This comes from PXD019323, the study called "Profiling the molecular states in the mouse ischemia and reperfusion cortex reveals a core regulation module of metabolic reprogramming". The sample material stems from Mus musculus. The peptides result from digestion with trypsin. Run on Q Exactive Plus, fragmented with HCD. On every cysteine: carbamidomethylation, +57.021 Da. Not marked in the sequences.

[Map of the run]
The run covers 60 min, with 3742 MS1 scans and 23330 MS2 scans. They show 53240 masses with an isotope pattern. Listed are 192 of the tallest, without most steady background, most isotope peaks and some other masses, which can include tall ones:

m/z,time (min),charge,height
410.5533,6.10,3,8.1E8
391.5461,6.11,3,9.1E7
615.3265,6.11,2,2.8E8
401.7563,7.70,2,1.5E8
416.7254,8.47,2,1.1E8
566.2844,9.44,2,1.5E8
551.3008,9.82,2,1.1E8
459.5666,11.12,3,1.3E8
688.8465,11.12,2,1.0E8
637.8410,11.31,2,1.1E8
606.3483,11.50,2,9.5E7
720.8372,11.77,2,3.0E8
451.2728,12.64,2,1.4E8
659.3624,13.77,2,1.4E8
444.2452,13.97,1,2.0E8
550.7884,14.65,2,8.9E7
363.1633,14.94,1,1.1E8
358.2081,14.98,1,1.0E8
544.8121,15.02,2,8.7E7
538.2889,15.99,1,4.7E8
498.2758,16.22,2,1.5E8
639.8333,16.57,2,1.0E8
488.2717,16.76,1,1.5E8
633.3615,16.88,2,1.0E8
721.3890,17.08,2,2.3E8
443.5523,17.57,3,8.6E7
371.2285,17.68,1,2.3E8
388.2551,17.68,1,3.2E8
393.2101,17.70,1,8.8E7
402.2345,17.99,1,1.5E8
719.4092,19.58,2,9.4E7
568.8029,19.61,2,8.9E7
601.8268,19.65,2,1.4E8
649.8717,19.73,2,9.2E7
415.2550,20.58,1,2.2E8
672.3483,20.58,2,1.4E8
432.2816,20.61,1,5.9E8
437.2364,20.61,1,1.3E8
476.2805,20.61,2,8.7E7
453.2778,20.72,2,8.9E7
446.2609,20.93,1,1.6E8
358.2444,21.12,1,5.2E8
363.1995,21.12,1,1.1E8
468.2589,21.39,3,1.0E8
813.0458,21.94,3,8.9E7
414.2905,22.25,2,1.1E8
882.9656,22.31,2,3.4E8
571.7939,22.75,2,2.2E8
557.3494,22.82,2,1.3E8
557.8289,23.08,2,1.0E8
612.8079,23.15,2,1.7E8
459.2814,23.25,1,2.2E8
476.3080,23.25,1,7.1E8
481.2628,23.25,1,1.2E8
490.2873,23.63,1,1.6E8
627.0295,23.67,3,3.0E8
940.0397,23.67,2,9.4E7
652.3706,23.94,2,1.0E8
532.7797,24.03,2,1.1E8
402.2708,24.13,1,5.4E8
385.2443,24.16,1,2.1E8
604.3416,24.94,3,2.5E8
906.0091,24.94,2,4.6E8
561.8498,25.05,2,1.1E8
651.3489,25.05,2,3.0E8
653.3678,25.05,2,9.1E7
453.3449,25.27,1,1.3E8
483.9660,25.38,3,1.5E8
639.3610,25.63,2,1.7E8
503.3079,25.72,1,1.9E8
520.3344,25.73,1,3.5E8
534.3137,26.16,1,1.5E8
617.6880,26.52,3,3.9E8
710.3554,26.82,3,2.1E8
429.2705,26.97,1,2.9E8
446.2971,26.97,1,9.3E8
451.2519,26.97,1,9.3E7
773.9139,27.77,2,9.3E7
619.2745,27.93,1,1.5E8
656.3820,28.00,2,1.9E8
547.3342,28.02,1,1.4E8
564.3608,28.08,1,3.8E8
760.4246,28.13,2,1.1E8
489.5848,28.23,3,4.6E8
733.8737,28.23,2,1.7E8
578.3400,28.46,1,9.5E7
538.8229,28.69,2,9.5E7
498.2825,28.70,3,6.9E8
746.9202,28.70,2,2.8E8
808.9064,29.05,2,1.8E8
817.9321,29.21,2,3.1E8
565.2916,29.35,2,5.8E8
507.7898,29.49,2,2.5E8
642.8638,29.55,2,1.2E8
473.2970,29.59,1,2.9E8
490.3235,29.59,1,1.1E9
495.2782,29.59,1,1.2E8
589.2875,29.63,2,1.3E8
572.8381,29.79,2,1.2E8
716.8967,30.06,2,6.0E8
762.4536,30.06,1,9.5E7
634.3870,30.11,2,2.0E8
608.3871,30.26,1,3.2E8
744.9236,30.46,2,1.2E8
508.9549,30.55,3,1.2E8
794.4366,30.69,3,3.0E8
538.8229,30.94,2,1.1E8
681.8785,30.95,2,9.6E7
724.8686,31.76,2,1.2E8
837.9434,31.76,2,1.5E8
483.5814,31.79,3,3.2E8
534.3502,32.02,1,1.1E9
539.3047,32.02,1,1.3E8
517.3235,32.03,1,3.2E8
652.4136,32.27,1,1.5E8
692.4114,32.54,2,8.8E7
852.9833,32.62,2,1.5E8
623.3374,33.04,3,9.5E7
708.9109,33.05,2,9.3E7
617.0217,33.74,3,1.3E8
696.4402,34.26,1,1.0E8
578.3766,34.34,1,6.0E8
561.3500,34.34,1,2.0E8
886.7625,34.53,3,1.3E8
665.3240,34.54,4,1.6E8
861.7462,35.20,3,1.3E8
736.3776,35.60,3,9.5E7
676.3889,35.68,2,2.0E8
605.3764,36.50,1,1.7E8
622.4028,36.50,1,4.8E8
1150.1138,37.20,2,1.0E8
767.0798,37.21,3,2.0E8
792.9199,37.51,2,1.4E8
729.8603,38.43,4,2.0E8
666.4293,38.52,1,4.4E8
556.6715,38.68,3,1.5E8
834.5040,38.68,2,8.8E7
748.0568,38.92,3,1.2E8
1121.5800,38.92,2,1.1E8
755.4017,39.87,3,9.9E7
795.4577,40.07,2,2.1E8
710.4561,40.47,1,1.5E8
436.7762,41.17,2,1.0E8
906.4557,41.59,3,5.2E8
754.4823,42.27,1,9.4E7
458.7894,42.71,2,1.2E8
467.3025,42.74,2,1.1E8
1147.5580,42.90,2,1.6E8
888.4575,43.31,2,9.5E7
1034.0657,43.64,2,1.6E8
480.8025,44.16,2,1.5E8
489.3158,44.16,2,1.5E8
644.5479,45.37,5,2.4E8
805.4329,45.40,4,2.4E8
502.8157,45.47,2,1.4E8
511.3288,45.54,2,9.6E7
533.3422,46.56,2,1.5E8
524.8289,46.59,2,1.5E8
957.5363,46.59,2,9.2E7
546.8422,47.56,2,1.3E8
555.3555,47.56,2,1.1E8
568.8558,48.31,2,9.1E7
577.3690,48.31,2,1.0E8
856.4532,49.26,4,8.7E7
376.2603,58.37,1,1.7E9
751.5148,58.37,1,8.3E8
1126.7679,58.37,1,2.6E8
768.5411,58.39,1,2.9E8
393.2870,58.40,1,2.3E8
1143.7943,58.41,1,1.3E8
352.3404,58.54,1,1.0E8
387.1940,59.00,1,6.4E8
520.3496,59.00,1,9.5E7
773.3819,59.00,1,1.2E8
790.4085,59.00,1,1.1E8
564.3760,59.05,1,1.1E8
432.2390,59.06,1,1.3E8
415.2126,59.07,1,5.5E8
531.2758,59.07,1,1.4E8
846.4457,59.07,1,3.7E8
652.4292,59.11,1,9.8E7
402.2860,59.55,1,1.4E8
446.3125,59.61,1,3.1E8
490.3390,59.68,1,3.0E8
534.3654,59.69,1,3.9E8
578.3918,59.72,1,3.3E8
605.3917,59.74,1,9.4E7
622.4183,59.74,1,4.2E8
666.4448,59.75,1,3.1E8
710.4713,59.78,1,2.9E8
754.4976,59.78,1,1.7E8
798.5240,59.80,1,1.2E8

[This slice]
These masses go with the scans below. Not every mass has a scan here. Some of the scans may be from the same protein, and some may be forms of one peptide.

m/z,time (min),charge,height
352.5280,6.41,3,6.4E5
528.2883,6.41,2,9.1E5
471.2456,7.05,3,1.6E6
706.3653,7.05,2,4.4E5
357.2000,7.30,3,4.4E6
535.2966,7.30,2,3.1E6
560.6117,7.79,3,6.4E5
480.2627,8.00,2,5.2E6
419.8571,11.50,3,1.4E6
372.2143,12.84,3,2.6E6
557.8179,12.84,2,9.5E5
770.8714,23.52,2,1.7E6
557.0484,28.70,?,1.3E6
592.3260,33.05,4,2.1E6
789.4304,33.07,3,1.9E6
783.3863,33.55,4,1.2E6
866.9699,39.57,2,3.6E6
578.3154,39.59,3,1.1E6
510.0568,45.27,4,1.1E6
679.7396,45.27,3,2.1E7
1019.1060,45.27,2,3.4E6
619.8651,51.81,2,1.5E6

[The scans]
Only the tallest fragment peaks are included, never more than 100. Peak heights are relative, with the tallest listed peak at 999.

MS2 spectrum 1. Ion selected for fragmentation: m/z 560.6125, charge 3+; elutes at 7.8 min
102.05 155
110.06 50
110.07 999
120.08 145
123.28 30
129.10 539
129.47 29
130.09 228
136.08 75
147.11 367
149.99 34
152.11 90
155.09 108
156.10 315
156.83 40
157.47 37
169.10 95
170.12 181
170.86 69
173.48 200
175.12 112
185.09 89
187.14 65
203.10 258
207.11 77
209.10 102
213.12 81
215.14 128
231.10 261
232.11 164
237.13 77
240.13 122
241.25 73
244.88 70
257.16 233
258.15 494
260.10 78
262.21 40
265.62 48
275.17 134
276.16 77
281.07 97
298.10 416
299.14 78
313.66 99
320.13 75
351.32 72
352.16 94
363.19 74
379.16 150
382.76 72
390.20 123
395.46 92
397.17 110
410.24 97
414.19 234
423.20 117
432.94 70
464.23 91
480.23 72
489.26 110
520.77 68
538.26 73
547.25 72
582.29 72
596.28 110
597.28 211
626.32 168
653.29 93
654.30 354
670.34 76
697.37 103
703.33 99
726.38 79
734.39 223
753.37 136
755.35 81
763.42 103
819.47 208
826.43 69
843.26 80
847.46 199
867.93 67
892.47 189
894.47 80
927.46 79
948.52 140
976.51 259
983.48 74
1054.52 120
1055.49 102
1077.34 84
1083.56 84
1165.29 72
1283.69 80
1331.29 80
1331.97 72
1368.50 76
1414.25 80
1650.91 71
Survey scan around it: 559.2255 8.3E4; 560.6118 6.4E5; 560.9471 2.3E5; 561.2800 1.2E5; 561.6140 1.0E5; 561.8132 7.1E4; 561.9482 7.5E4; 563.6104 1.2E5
Proposed sequence: HCVK(lac)GVTEAHVDQK (0.90)
Peak annotations: 110.07 = imm(H), 129.10 = y1-H2O, 258.15 = y2-NH3, 298.10 = b2, 147.11 = y1, 654.30 = b5, 257.16 = y2-H2O, 130.09 = y1-NH3, 597.28 = b4, 626.32 = y5, 102.05 = imm(E), 379.16 = b3-H2O, 753.37 = b6, 275.17 = y2, 390.20 = y3, 1054.52 = b9, 423.20 = AHVD internal, 596.28 = b10 2+, 397.17 = b3, 489.26 = y4, 697.37 = y6, 313.66 = y5 2+, 703.33 = b12 2+, 352.16 = HVD internal, 464.23 = y8 2+, 1083.56 = y10, 927.46 = y8, 299.14 = b4 2+, 983.48 = b8

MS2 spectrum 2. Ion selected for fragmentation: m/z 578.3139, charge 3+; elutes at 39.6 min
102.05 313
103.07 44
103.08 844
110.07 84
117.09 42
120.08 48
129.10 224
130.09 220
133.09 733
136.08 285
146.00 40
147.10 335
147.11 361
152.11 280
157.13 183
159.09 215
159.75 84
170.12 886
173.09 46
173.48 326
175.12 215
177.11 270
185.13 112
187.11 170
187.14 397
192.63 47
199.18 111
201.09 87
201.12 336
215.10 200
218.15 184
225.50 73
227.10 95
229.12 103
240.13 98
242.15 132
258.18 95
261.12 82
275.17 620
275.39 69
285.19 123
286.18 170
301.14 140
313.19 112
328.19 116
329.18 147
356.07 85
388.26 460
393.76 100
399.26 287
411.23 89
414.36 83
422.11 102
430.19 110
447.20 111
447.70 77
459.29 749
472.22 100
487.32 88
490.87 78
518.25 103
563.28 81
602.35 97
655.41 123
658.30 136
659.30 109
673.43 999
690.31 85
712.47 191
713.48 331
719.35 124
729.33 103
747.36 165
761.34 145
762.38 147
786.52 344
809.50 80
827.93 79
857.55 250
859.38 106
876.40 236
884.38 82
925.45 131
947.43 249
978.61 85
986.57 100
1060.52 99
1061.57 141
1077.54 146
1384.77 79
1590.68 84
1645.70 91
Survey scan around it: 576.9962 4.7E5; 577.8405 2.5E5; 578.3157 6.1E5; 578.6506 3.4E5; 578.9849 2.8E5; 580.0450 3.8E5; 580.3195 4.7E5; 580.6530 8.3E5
Proposed sequence: WPYAGTAEAIK(hib)ALGAK (0.90)
Peak annotations: 673.43 = y6, 459.29 = y5, 275.17 = y3, 388.26 = y4, 147.11 = y1, 786.52 = y7, 201.12 = y2-NH3, 102.05 = imm(E), 399.26 = AIK(hib) internal, 136.08 = imm(Y), 857.55 = y8, 947.43 = b9, 876.40 = b8, 129.10 = y1-H2O, 130.09 = y1-NH3, 159.09 = imm(W), 218.15 = y2, 747.36 = b7, 658.30 = b6-H2O, 242.15 = ALG internal, 719.35 = a7, 313.19 = ALGA internal, 447.20 = b3, 729.33 = b7-H2O, 518.25 = b4, 393.76 = y7 2+, 986.57 = y9, 1060.52 = b10

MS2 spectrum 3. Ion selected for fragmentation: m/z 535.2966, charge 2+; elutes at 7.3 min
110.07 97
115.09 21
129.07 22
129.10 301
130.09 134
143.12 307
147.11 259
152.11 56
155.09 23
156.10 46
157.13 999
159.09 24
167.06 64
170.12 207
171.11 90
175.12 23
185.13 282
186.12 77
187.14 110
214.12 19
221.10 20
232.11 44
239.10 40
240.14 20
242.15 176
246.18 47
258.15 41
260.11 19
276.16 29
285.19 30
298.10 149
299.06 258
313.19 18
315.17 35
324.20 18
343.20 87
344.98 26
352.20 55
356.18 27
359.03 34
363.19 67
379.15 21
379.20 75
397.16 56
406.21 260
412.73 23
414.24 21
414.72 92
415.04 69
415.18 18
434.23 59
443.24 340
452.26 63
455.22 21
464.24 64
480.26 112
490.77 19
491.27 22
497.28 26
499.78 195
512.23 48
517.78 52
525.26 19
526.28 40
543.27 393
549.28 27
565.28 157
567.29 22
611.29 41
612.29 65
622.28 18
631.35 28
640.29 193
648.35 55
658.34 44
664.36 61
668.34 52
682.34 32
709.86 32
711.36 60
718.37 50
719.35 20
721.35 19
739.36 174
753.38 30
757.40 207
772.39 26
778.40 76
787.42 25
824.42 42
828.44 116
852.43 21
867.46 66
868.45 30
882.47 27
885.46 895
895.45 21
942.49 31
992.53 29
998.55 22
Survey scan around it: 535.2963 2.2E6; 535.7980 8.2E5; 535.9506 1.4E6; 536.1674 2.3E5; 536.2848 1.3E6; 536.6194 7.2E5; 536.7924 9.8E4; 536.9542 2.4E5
Proposed sequence: ALGAK(hib)HCVK (0.90)
Peak annotations: 157.13 = a2, 885.46 = y7, 543.27 = y4, 443.24 = y7 2+, 143.12 = LG-CO internal, 129.10 = y1-H2O, 185.13 = b2, 406.21 = y3, 147.11 = y1, 757.40 = y5, 499.78 = y8 2+, 242.15 = b3, 298.10 = HC internal, 130.09 = y1-NH3, 828.44 = y6, 480.26 = GAK(hib)H internal, 110.07 = imm(H), 414.72 = y6 2+, 171.11 = LG internal, 343.20 = GAK(hib) internal, 379.20 = y5 2+, 397.16 = HCV internal, 352.20 = K(hib)H internal, 512.23 = K(hib)HC internal, 246.18 = y2, 232.11 = CV-CO internal, 824.42 = b7, 611.29 = K(hib)HCV internal, 285.19 = a4, 491.27 = y8-NH3 2+, 998.55 = y8, 129.07 = GA internal, 260.11 = CV internal, 525.26 = y4-H2O, 324.20 = K(hib)H-CO internal, 313.19 = b4

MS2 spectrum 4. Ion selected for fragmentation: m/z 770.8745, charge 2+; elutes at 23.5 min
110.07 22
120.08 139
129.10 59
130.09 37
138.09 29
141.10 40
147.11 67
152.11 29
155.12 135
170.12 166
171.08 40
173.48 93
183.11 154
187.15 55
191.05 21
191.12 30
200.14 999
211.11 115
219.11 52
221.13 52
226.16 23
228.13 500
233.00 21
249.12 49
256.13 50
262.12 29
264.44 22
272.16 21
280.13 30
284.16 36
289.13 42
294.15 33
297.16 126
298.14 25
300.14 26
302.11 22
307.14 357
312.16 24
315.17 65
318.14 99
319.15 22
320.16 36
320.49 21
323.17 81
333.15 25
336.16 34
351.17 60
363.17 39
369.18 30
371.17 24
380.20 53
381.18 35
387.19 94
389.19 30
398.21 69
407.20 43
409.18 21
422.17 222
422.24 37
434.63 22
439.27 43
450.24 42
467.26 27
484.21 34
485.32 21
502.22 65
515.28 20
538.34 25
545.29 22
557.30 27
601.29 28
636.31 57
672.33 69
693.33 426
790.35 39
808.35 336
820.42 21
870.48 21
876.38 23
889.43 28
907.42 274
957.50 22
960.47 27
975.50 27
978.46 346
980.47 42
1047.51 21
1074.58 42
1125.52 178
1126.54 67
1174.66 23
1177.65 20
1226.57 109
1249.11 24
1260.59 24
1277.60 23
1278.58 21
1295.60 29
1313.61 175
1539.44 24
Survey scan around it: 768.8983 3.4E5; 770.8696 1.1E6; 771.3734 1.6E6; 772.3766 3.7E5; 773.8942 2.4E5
Proposed sequence: NLSTFAVDGK(hib)DCK (0.90)
Peak annotations: 200.14 = a2, 228.13 = b2, 693.33 = y5, 307.14 = y2, 978.46 = y8, 808.35 = y6, 907.42 = y7, 422.17 = y3, 1125.52 = y9, 1313.61 = y11, 120.08 = imm(F), 297.16 = b3-H2O, 211.11 = b2-NH3, 1226.57 = y10, 318.14 = STF-H2O internal, 387.19 = DGK(hib) internal, 398.21 = b4-H2O, 147.11 = y1, 502.22 = DGK(hib)D internal, 315.17 = b3, 129.10 = y1-H2O, 636.31 = y4, 221.13 = TF-CO internal, 219.11 = FA internal, 249.12 = TF internal, 407.20 = STFA internal, 289.13 = y2-H2O, 790.35 = y6-H2O, 130.09 = y1-NH3, 320.16 = TFA internal, 336.16 = STF internal, 191.12 = FA-CO internal, 1295.60 = y11-H2O, 298.14 = b3-NH3, 272.16 = GK(hib) internal

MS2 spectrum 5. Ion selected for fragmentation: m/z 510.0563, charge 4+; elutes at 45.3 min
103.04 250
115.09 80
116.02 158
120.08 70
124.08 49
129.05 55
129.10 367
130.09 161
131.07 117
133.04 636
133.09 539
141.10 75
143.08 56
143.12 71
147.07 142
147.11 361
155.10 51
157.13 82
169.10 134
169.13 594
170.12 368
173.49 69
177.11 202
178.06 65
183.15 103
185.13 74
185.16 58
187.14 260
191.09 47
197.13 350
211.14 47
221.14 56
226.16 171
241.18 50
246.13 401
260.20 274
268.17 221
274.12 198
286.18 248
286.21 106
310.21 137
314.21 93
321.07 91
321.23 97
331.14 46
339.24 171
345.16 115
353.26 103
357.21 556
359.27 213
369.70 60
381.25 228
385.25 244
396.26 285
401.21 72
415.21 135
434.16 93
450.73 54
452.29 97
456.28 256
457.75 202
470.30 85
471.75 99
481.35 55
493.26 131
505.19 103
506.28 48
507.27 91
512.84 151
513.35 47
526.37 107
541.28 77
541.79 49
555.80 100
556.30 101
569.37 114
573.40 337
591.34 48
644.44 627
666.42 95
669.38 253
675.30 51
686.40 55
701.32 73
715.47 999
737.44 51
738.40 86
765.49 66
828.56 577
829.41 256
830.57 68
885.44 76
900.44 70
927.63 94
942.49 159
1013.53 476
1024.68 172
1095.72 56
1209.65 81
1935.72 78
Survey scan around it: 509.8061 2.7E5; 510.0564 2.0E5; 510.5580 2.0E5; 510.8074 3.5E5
Proposed sequence: KPIGLCCIAPVLAAK(hib)VIK (0.90)
Peak annotations: 715.47 = y6, 133.04 = imm(C(cam)), 644.44 = y5, 828.56 = y7, 357.21 = AAK(hib) internal, 1013.53 = b9, 129.10 = y1-H2O, 147.11 = y1, 573.40 = y4, 396.26 = b4, 260.20 = y2, 456.28 = AAK(hib)V internal, 829.41 = b7, 669.38 = b6, 385.25 = AK(hib)V internal, 381.25 = PIGL internal, 268.17 = PIG internal, 359.27 = y3, 1024.68 = y9, 226.16 = b2, 339.24 = b3, 130.09 = y1-NH3, 942.49 = b8, 512.84 = y9 2+, 310.21 = PVL internal, 415.21 = b7 2+, 345.16 = CIA internal, 505.19 = CCIA internal, 556.30 = b10 2+ iso1, 555.80 = b10 2+, 471.75 = b8 2+, 452.29 = PVLAA internal, 321.23 = b3-H2O, 666.42 = PVLAAK(hib) internal, 927.63 = y8, 314.21 = y5-NH3 2+, 434.16 = LCC internal, 507.27 = b9 2+, 470.30 = LAAK(hib) internal, 1209.65 = b11, 541.28 = PIGLC internal, 701.32 = PIGLCC internal, 1095.72 = y10, 331.14 = GLC internal

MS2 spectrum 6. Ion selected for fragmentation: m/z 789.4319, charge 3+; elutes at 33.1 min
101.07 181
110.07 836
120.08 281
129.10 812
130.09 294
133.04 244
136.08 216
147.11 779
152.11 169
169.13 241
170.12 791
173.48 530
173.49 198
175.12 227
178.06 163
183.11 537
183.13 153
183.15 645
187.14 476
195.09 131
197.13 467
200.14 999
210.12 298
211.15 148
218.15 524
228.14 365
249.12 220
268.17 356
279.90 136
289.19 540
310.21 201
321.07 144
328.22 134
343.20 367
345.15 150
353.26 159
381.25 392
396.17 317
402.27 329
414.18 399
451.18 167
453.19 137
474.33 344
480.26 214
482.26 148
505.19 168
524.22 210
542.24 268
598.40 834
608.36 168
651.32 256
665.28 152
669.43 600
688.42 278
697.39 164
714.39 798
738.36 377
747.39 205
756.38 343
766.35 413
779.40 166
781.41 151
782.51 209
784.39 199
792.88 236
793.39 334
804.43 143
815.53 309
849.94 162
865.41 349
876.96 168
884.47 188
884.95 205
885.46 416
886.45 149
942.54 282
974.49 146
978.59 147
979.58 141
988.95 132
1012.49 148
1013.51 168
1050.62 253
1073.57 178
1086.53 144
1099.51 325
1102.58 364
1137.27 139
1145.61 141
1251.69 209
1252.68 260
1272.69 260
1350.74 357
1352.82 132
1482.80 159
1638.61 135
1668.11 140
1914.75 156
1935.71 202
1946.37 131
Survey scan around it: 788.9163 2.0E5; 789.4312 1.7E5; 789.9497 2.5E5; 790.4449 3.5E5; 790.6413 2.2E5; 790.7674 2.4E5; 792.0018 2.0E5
Proposed sequence: EFHGAK(hib)KPIGLCCIAPVLAAK (0.85)
Peak annotations: 200.14 = y2-H2O, 110.07 = imm(H), 598.40 = y6, 129.10 = y1-H2O, 147.11 = y1, 669.43 = y7, 289.19 = y3, 218.15 = y2, 885.46 = b15 2+ iso1, 414.18 = b3, 381.25 = PIGL internal, 738.36 = b6-H2O, 343.20 = GAK(hib) internal, 1102.58 = y10, 268.17 = PIG internal, 756.38 = b6, 793.39 = b13 2+ iso1, 402.27 = y4, 396.17 = b3-H2O, 130.09 = y1-NH3, 942.54 = y9, 120.08 = imm(F), 542.24 = b5, 1272.69 = y12, 133.04 = imm(C(cam)), 792.88 = b13 2+, 249.12 = a2, 524.22 = b5-H2O, 782.51 = y8, 884.95 = b15 2+, 310.21 = PVL internal, 784.39 = b13-NH3 2+, 884.47 = b7, 505.19 = CCIA internal, 697.39 = y19 3+, 1482.80 = y14, 482.26 = b8-H2O 2+, 974.49 = b17-NH3 2+, 453.19 = b4-H2O

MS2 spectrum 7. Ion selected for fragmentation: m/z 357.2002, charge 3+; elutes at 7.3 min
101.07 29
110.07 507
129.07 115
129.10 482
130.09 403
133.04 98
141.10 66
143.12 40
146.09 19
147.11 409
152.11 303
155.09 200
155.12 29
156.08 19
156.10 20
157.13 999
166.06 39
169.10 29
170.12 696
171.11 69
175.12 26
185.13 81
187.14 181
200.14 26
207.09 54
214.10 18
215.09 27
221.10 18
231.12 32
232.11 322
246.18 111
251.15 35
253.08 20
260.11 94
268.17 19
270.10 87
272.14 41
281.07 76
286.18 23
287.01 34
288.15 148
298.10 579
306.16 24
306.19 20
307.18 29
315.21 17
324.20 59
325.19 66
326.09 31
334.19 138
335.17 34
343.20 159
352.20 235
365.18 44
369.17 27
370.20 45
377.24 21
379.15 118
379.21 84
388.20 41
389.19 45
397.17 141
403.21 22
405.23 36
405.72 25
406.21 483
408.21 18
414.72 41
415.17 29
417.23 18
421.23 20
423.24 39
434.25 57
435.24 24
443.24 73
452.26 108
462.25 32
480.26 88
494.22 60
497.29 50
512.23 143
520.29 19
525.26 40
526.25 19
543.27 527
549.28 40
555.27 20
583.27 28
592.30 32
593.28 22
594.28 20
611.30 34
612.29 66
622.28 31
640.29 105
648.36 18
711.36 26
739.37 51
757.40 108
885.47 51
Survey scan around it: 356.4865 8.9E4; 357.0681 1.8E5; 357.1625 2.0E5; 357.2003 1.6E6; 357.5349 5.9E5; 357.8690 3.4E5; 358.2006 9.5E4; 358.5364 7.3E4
Same neutral mass as scan 3, in a different charge state and at about the same time. Recurring here: scan 3's y2, y3, y4, y5, y5 2+, y6 2+, y7 and y7 2+.
Proposed sequence: ALGAK(hib)HCVK (0.90)
Peak annotations: 157.13 = a2, 543.27 = y4, 110.07 = imm(H), 406.21 = y3, 129.10 = y1-H2O, 147.11 = y1, 130.09 = y1-NH3, 343.20 = GAK(hib) internal, 512.23 = K(hib)HC internal, 397.17 = HCV internal, 246.18 = y2, 757.40 = y5, 133.04 = imm(C(cam)), 480.26 = GAK(hib)H internal, 379.21 = y5 2+, 185.13 = b2, 443.24 = y7 2+, 885.47 = y7, 389.19 = y3-NH3, 388.20 = y3-H2O, 414.72 = y6 2+, 272.14 = y4 2+, 525.26 = y4-H2O, 423.24 = AK(hib)H internal, 611.30 = K(hib)HCV internal, 583.27 = AK(hib)HC internal

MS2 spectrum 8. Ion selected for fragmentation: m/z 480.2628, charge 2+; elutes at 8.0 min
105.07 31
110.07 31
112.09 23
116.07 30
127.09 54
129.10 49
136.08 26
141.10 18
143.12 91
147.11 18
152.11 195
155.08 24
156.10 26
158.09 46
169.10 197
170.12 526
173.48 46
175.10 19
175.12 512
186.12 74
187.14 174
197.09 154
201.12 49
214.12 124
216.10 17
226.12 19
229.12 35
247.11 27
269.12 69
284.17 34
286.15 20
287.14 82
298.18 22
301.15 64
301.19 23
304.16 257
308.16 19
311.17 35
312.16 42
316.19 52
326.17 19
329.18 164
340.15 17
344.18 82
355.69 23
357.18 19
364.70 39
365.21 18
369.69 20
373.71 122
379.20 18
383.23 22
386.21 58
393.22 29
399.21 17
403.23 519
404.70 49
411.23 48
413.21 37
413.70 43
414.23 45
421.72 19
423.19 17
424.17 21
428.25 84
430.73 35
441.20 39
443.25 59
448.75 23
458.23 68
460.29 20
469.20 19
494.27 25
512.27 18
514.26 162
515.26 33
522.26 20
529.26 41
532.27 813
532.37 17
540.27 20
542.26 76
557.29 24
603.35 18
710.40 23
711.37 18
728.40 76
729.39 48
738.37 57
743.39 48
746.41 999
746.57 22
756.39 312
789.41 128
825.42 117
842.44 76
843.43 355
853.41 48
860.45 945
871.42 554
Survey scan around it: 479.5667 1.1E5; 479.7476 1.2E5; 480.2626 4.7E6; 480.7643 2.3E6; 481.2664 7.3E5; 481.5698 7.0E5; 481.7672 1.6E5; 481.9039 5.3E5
Proposed sequence: VNK(hib)EVER (0.90)
Peak annotations: 746.41 = y5, 860.45 = y6, 532.27 = y4, 403.23 = y3, 175.12 = y1, 843.43 = y6-NH3, 304.16 = y2, 329.18 = NK(hib) internal, 514.26 = y4-H2O, 197.09 = b2-NH3, 214.12 = b2, 373.71 = y5 2+, 428.25 = b3, 344.18 = K(hib)E internal, 287.14 = y2-NH3, 842.44 = y6-H2O, 728.40 = y5-H2O, 186.12 = a2, 458.23 = NK(hib)E internal, 443.25 = K(hib)EV internal, 386.21 = y3-NH3, 316.19 = K(hib)E-CO internal, 201.12 = EV-CO internal, 411.23 = b3-NH3, 158.09 = y1-NH3, 364.70 = y5-H2O 2+, 229.12 = EV internal, 430.73 = y6 2+, 557.29 = b4, 301.19 = NK(hib)-CO internal, 112.09 = imm(R-NH3), 540.27 = b4-NH3, 286.15 = y2-H2O, 326.17 = K(hib)E-H2O internal, 421.72 = y6-H2O 2+

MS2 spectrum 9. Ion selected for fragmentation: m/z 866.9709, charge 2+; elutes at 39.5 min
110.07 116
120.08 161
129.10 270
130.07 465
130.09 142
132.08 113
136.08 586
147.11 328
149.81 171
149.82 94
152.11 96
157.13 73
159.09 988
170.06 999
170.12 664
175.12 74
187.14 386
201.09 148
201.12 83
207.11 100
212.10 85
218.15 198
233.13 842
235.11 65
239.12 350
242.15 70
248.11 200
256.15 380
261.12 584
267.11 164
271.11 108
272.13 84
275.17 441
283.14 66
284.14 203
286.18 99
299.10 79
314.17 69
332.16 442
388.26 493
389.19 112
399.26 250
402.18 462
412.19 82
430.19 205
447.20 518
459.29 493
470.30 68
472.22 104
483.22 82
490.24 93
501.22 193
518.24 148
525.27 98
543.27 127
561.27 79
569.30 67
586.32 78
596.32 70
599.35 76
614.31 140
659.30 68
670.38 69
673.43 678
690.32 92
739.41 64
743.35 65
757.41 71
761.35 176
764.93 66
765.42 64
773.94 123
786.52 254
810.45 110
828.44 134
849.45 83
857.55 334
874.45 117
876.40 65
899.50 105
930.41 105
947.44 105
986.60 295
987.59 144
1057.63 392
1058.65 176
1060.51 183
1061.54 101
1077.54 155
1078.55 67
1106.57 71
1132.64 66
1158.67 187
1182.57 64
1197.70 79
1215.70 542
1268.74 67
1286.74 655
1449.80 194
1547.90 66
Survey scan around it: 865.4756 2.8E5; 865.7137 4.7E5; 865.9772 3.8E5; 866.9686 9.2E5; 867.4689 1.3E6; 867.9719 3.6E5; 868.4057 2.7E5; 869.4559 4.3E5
The same neutral mass as scan 2, at another charge and at about the same time. The peaks in common include that scan's y1, y2, y3, y4, y5, y6, y7 and y8.
Proposed sequence: WPYAGTAEAIK(hib)ALGAK (0.90)
Peak annotations: 159.09 = imm(W), 233.13 = PY-CO internal, 673.43 = y6, 1286.74 = y13, 136.08 = imm(Y), 261.12 = PY internal, 1215.70 = y12, 447.20 = b3, 388.26 = y4, 459.29 = y5, 332.16 = PYA internal, 275.17 = y3, 1057.63 = y10, 256.15 = a2, 857.55 = y8, 147.11 = y1, 986.60 = y9, 129.10 = y1-H2O, 786.52 = y7, 399.26 = AIK(hib) internal, 284.14 = b2, 218.15 = y2, 1449.80 = y14, 1158.67 = y11, 1060.51 = b10, 201.09 = AE internal, 518.24 = b4, 130.09 = y1-NH3, 773.94 = y15 2+, 207.11 = YA-CO internal, 286.18 = K(hib)A internal, 490.24 = a4, 272.13 = AEA internal, 201.12 = y2-NH3, 1197.70 = y12-H2O, 599.35 = y12-H2O 2+, 242.15 = ALG internal, 314.17 = EAI internal, 235.11 = YA internal, 876.40 = b8, 765.42 = y15-NH3 2+

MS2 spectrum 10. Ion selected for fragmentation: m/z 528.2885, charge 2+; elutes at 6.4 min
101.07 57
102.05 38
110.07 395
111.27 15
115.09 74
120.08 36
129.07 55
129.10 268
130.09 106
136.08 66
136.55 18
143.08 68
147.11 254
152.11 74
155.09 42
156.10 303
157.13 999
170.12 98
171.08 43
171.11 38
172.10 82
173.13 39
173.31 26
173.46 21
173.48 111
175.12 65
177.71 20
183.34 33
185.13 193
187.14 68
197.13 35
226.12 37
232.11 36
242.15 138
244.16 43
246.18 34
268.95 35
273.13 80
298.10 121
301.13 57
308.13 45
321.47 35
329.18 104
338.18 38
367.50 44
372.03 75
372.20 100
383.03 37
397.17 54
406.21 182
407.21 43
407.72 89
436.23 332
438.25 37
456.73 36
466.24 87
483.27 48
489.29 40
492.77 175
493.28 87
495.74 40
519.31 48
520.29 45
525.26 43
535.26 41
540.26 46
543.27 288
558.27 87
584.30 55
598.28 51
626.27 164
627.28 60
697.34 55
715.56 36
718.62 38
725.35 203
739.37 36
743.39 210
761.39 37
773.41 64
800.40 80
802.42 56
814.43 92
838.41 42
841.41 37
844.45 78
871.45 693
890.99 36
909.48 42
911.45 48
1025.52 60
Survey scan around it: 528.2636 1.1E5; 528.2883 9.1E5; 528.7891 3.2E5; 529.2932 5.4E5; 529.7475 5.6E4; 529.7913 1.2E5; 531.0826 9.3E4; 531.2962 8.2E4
Against scan 3, the neutral mass is about 14.02 Da lighter. The peaks in common include that scan's b2, b3, y1, y2, y3 and y4. Moved by the same mass, divided by the ion's charge: that scan's y5 to 743.39, y5 2+ to 372.20, y6 to 814.43, y6 2+ to 407.72, y7 to 871.45.
Proposed sequence: ALGAK(lac)HCVK (0.90)
Peak annotations: 157.13 = a2, 871.45 = y7, 110.07 = imm(H), 436.23 = y7 2+, 543.27 = y4, 129.10 = y1-H2O, 147.11 = y1, 743.39 = y5, 185.13 = b2, 406.21 = y3, 492.77 = y8 2+, 242.15 = b3, 298.10 = HC internal, 130.09 = y1-NH3, 329.18 = GAK(lac) internal, 372.20 = y5 2+, 814.43 = y6, 407.72 = y6 2+, 466.24 = GAK(lac)H internal, 101.07 = GA-CO internal, 129.07 = GA internal, 397.17 = HCV internal, 525.26 = y4-H2O, 338.18 = K(lac)H internal, 171.11 = LG internal, 246.18 = y2

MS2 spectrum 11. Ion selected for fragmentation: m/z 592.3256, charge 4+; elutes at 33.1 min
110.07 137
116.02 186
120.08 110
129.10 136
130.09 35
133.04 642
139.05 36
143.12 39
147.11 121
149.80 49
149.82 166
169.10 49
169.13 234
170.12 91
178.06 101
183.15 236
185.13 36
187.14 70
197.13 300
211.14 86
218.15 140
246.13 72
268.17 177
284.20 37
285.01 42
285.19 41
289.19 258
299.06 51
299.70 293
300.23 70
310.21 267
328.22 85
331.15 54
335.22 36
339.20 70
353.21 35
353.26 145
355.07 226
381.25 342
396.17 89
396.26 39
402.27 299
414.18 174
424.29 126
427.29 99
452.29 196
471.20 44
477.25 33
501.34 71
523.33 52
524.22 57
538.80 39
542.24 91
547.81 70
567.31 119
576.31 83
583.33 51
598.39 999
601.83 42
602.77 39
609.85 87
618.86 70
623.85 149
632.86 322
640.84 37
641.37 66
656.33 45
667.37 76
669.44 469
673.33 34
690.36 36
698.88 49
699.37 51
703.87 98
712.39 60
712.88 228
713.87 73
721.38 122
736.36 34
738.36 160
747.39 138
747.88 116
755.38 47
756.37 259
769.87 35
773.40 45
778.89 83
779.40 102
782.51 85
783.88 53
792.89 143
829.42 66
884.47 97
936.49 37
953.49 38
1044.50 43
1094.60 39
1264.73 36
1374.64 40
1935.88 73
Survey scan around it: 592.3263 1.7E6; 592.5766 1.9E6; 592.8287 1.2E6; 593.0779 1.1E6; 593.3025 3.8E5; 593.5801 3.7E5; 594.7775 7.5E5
The same neutral mass as scan 6, at another charge and at about the same time. Recurring here: scan 6's b13 2+, y1, y2, y3, y4, y6, y7 and y8.
Proposed sequence: EFHGAK(hib)KPIGLCCIAPVLAAK (0.90)
Peak annotations: 598.39 = y6, 133.04 = imm(C(cam)), 669.44 = y7, 381.25 = PIGL internal, 632.86 = b11 2+, 197.13 = PV internal, 402.27 = y4, 299.70 = y6 2+, 310.21 = PVL internal, 756.37 = b6, 289.19 = y3, 183.15 = PI-CO internal, 169.13 = PV-CO internal, 712.88 = b12 2+, 452.29 = PVLAA internal, 268.17 = PIG internal, 414.18 = b3, 738.36 = b6-H2O, 623.85 = b11-H2O 2+, 792.89 = b13 2+, 218.15 = y2, 110.07 = imm(H), 129.10 = y1-H2O, 147.11 = y1, 567.31 = b10-H2O 2+, 120.08 = imm(F), 703.87 = b12-H2O 2+, 884.47 = b7, 542.24 = b5, 396.17 = b3-H2O, 211.14 = PI internal, 782.51 = y8, 576.31 = b10 2+, 501.34 = y5, 547.81 = b9 2+, 524.22 = b5-H2O, 331.15 = GLC internal, 783.88 = b13-H2O 2+, 169.10 = AP internal, 471.20 = b4, 396.26 = KPIG internal, 1094.60 = b9, 538.80 = b9-H2O 2+, 284.20 = IGL internal, 335.22 = y7 2+, 185.13 = IA internal, 130.09 = y1-NH3

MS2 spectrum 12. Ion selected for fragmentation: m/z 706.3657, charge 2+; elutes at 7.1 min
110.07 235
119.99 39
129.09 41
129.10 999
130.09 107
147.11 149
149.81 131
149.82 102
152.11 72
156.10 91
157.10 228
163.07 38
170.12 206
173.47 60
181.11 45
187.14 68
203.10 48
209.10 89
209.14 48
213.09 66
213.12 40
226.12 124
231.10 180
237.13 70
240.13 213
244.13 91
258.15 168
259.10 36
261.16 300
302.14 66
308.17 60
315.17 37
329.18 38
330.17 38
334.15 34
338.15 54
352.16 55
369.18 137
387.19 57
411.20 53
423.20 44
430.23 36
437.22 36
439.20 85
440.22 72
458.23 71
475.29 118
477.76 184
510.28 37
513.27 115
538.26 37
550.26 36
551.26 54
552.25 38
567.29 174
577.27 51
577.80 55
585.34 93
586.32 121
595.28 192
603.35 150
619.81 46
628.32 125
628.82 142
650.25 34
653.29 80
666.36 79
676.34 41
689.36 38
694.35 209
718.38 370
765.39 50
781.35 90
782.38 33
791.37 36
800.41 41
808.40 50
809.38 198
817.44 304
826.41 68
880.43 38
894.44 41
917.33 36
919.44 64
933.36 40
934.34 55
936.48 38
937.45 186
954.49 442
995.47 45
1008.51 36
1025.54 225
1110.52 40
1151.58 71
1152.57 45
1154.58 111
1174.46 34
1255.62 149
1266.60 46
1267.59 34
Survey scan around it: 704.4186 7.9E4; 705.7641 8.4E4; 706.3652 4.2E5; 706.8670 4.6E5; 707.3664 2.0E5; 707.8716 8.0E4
Proposed sequence: GVTEAHVDQK(hib)NK (0.90)
Peak annotations: 129.10 = a2, 954.49 = y7, 718.38 = y5, 817.44 = y6, 261.16 = y2, 110.07 = imm(H), 157.10 = b2, 1025.54 = y8, 240.13 = b3-H2O, 694.35 = b7, 809.38 = b8, 595.28 = b6, 937.45 = b9, 477.76 = y7 2+, 231.10 = TE internal, 567.29 = b10-H2O 2+, 258.15 = b3, 603.35 = y4, 1255.62 = y10, 147.11 = y1, 628.82 = y10 2+ iso1, 369.18 = b4-H2O, 628.32 = y10 2+, 586.32 = y4-NH3, 475.29 = y3, 513.27 = y8 2+, 1154.58 = y9, 130.09 = y1-NH3, 585.34 = y4-H2O, 244.13 = y2-NH3, 209.10 = AH internal, 439.20 = TEAH internal, 666.36 = a7, 440.22 = b5-H2O, 1151.58 = b10, 458.23 = b5, 237.13 = HV internal, 302.14 = TEA internal, 213.09 = TE-H2O internal, 919.44 = b9-H2O, 387.19 = b4, 577.80 = y9 2+, 352.16 = HVD internal, 338.15 = EAH internal, 577.27 = b6-H2O, 209.14 = HV-CO internal, 203.10 = TE-CO internal, 619.81 = y10-NH3 2+, 181.11 = AH-CO internal, 423.20 = AHVD internal, 676.34 = b7-H2O, 800.41 = y6-NH3, 330.17 = VTE internal, 936.48 = y7-H2O, 329.18 = K(hib)N internal, 430.23 = a5, 1008.51 = y8-NH3, 437.22 = EAHV internal, 791.37 = b8-H2O

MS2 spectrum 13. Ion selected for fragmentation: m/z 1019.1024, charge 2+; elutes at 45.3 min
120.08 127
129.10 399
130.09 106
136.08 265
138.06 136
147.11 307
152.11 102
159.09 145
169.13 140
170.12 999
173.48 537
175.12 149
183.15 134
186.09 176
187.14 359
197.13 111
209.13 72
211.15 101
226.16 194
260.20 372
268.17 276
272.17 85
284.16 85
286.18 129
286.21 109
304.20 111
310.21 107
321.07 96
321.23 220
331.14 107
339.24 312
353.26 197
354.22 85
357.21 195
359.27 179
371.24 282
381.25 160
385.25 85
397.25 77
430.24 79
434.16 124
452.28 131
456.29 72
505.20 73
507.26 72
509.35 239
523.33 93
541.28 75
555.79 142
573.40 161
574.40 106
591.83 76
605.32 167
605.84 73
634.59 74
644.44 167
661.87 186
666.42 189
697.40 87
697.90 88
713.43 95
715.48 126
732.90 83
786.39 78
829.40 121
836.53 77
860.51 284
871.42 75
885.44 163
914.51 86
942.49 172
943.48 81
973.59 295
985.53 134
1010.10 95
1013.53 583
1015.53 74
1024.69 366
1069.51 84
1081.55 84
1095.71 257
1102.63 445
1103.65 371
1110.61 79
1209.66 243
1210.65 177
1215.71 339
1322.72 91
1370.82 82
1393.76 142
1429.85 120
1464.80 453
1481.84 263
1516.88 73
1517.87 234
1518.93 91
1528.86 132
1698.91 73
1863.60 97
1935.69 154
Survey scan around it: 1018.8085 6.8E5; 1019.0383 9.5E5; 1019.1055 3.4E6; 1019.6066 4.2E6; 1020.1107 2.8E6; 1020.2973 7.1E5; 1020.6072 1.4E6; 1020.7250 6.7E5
Same neutral mass as scan 5, at another charge and at about the same time. Recurring here: scan 5's y1, y2, y3, y4, y5, y6, y9 and y10.
Proposed sequence: KPIGLCCIAPVLAAK(hib)VIK (0.90)
Peak annotations: 1013.53 = b9, 1464.80 = b14, 129.10 = y1-H2O, 260.20 = y2, 1024.69 = y9, 339.24 = b3, 147.11 = y1, 268.17 = PIG internal, 1095.71 = y10, 1209.66 = b11, 509.35 = b5, 321.23 = b3-H2O, 357.21 = AAK(hib) internal, 226.16 = b2, 666.42 = PVLAAK(hib) internal, 661.87 = b12 2+, 359.27 = y3, 942.49 = b8, 644.44 = y5, 605.32 = b11 2+, 573.40 = y4, 381.25 = PIGL internal, 555.79 = b10 2+, 1393.76 = b13, 985.53 = a9, 1528.86 = y13, 715.48 = y6, 434.16 = LCC internal, 829.40 = b7, 331.14 = GLC internal, 310.21 = PVL internal, 130.09 = y1-NH3, 1010.10 = prec-H2O 2+, 1322.72 = b12, 697.90 = b13 2+ iso1, 697.40 = b13 2+, 385.25 = AK(hib)V internal, 732.90 = b14 2+, 541.28 = PIGLC internal, 209.13 = b2-NH3, 507.26 = b9 2+

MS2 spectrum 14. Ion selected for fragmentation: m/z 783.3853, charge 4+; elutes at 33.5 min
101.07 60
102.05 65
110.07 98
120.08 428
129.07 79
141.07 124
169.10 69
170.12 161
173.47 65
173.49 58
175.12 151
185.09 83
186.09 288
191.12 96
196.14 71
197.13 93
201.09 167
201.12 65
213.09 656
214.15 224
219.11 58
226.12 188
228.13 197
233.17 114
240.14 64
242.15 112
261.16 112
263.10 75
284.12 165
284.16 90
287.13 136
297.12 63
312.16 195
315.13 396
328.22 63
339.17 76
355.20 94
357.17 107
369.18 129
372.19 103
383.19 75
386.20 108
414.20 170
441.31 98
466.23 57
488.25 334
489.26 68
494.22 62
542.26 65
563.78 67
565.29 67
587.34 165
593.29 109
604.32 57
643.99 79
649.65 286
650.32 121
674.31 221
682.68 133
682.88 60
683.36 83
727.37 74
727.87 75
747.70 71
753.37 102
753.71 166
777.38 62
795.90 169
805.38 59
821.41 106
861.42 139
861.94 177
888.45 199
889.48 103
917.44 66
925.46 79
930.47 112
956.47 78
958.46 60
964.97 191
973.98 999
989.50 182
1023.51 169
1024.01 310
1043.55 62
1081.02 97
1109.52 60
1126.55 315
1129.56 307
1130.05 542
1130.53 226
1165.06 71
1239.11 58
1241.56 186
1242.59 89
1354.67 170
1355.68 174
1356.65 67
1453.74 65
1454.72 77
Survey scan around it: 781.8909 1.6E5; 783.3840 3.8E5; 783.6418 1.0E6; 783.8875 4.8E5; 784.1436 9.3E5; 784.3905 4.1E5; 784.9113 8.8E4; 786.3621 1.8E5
Proposed sequence: GGAEVQIFAPDVPQMHVIDHTK(hib)GEPSER (0.90)
Peak annotations: 973.98 = y16 2+, 213.09 = PD internal, 120.08 = imm(F), 315.13 = b4, 488.25 = y4, 1126.55 = y9, 1024.01 = y17 2+ iso1, 1129.56 = y19 2+, 186.09 = b3, 649.65 = y16 3+, 214.15 = QI-CO internal, 674.31 = y6, 888.45 = y7, 228.13 = VQ internal, 964.97 = y16-H2O 2+, 226.12 = PQ internal, 1241.56 = y10, 989.50 = y8, 1355.68 = y11 iso1, 1354.67 = y11, 414.20 = b5, 795.90 = y13 2+, 1023.51 = y17 2+, 201.09 = AE internal, 753.71 = y19 3+ iso1, 284.12 = APD internal, 175.12 = y1, 861.42 = y14 2+, 287.13 = y2-NH3, 682.68 = y17 3+, 233.17 = IF-CO internal, 242.15 = QI internal, 261.16 = IF internal, 593.29 = PQMHV internal, 386.20 = a5, 753.37 = y19 3+, 110.07 = imm(H), 1081.02 = y18 2+, 191.12 = FA-CO internal, 197.13 = VP internal, 185.09 = PS internal, 129.07 = GA internal, 925.46 = y15 2+, 727.87 = y12 2+ iso1, 383.19 = APDV internal, 727.37 = y12 2+, 1165.06 = y20 2+, 169.10 = AP internal, 563.78 = y9 2+, 1453.74 = y12, 102.05 = imm(E), 542.26 = b6, 297.12 = b4-H2O, 494.22 = PQMH internal, 1109.52 = y9-NH3, 101.07 = imm(Q), 219.11 = FA internal

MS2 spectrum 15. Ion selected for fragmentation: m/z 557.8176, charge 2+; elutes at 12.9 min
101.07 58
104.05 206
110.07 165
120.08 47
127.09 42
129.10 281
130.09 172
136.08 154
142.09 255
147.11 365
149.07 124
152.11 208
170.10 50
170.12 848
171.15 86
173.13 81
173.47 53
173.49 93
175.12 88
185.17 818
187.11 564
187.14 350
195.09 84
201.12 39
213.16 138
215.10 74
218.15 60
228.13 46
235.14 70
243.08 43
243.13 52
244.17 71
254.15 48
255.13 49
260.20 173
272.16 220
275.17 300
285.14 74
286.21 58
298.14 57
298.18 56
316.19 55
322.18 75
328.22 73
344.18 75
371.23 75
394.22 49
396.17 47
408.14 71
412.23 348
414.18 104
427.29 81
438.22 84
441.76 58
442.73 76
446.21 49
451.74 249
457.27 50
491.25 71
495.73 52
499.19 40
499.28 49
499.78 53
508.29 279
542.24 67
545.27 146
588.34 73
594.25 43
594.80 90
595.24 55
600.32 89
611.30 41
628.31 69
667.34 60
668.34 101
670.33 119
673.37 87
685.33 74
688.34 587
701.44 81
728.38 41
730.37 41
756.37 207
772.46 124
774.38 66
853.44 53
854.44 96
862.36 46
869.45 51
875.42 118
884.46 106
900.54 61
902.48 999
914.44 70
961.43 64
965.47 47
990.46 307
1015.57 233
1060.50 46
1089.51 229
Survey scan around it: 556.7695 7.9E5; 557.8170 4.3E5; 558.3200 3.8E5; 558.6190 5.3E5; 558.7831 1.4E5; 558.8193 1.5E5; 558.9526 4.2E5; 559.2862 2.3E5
Proposed sequence: VLK(hib)EFHGAK (0.90)
Peak annotations: 902.48 = y7, 185.17 = a2, 688.34 = y6, 147.11 = y1, 412.23 = y4, 275.17 = y3, 129.10 = y1-H2O, 508.29 = y8 2+, 451.74 = y7 2+, 1015.57 = y8, 130.09 = y1-NH3, 110.07 = imm(H), 213.16 = b2, 670.33 = y6-H2O, 427.29 = b3, 442.73 = y7-H2O 2+, 491.25 = K(hib)EF internal, 628.31 = K(hib)EFH internal, 218.15 = y2, 499.78 = y8-H2O 2+ iso1, 457.27 = LK(hib)E internal, 394.22 = y4-H2O, 499.28 = y8-H2O 2+, 120.08 = imm(F), 201.12 = y2-NH3

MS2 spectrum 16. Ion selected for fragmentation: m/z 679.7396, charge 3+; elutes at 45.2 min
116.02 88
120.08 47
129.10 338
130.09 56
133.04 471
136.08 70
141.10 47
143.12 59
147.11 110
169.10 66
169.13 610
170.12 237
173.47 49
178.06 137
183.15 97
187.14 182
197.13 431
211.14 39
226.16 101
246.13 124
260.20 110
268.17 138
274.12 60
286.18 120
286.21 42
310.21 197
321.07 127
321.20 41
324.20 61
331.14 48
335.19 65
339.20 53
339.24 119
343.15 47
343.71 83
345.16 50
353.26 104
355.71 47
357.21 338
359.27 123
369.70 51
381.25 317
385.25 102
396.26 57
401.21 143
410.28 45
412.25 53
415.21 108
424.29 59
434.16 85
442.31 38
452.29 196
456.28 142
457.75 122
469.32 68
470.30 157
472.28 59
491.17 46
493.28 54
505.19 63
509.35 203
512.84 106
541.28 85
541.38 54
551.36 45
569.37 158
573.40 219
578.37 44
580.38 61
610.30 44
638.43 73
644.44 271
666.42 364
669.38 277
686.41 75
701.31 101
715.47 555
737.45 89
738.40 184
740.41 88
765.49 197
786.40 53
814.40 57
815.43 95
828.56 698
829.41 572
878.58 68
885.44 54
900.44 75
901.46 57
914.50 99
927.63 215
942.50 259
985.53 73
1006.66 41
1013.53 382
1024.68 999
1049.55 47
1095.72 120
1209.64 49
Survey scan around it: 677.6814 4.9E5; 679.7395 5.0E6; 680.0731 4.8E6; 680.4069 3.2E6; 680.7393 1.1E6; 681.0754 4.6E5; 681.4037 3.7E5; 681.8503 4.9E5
Same neutral mass as scan 5, in a different charge state and at about the same time. Recurring here: that scan's y4, y5, y6, y7, y8, y9, y9 2+ and y10.
Proposed sequence: KPIGLCCIAPVLAAK(hib)VIK (0.90)
Peak annotations: 1024.68 = y9, 828.56 = y7, 829.41 = b7, 715.47 = y6, 133.04 = imm(C(cam)), 1013.53 = b9, 666.42 = PVLAAK(hib) internal, 357.21 = AAK(hib) internal, 129.10 = y1-H2O, 381.25 = PIGL internal, 669.38 = b6, 644.44 = y5, 942.50 = b8, 573.40 = y4, 927.63 = y8, 509.35 = b5, 310.21 = PVL internal, 452.29 = PVLAA internal, 470.30 = LAAK(hib) internal, 456.28 = AAK(hib)V internal, 268.17 = PIG internal, 359.27 = y3, 1095.72 = y10, 339.24 = b3, 260.20 = y2, 147.11 = y1, 415.21 = b7 2+, 512.84 = y9 2+, 385.25 = AK(hib)V internal, 226.16 = b2, 701.31 = PIGLCC internal, 914.50 = a8, 434.16 = LCC internal, 541.28 = PIGLC internal, 985.53 = a9, 335.19 = b6 2+, 505.19 = CCIA internal, 396.26 = b4, 130.09 = y1-NH3, 345.16 = CIA internal, 331.14 = GLC internal, 491.17 = GLCC internal

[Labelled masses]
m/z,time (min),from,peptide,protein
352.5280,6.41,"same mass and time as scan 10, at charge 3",ALGAK(lac)HCVK,Gatd3
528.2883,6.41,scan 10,ALGAK(lac)HCVK,Gatd3
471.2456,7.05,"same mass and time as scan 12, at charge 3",GVTEAHVDQK(hib)NK,Gatd3
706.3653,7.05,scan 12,GVTEAHVDQK(hib)NK,Gatd3
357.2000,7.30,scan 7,ALGAK(hib)HCVK,Gatd3
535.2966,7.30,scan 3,ALGAK(hib)HCVK,Gatd3
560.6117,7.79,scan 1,HCVK(lac)GVTEAHVDQK,Gatd3
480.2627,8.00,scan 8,VNK(hib)EVER,Gatd3
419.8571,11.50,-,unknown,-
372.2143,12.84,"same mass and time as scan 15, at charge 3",VLK(hib)EFHGAK,Gatd3
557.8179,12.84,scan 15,VLK(hib)EFHGAK,Gatd3
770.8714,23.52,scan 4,NLSTFAVDGK(hib)DCK,Gatd3
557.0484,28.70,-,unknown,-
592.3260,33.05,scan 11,EFHGAK(hib)KPIGLCCIAPVLAAK,Gatd3
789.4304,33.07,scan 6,EFHGAK(hib)KPIGLCCIAPVLAAK,Gatd3
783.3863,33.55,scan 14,GGAEVQIFAPDVPQMHVIDHTK(hib)GEPSER,Gatd3
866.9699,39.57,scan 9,WPYAGTAEAIK(hib)ALGAK,Gatd3
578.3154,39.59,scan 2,WPYAGTAEAIK(hib)ALGAK,Gatd3
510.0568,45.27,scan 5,KPIGLCCIAPVLAAK(hib)VIK,Gatd3
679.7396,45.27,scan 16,KPIGLCCIAPVLAAK(hib)VIK,Gatd3
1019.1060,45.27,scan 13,KPIGLCCIAPVLAAK(hib)VIK,Gatd3
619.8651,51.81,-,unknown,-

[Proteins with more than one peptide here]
- Scans 1, 2, 3, 4, 5, 6, 7, 8, 9, 10, 11, 12, 13, 14, 15 and 16: 10 peptides of Glutamine amidotransferase-like class 1 domain-containing protein 3, mitochondrial (Gatd3, Q9D172). These scans cover residues 71-98, 140-186 and 202-233 of its 266 residues.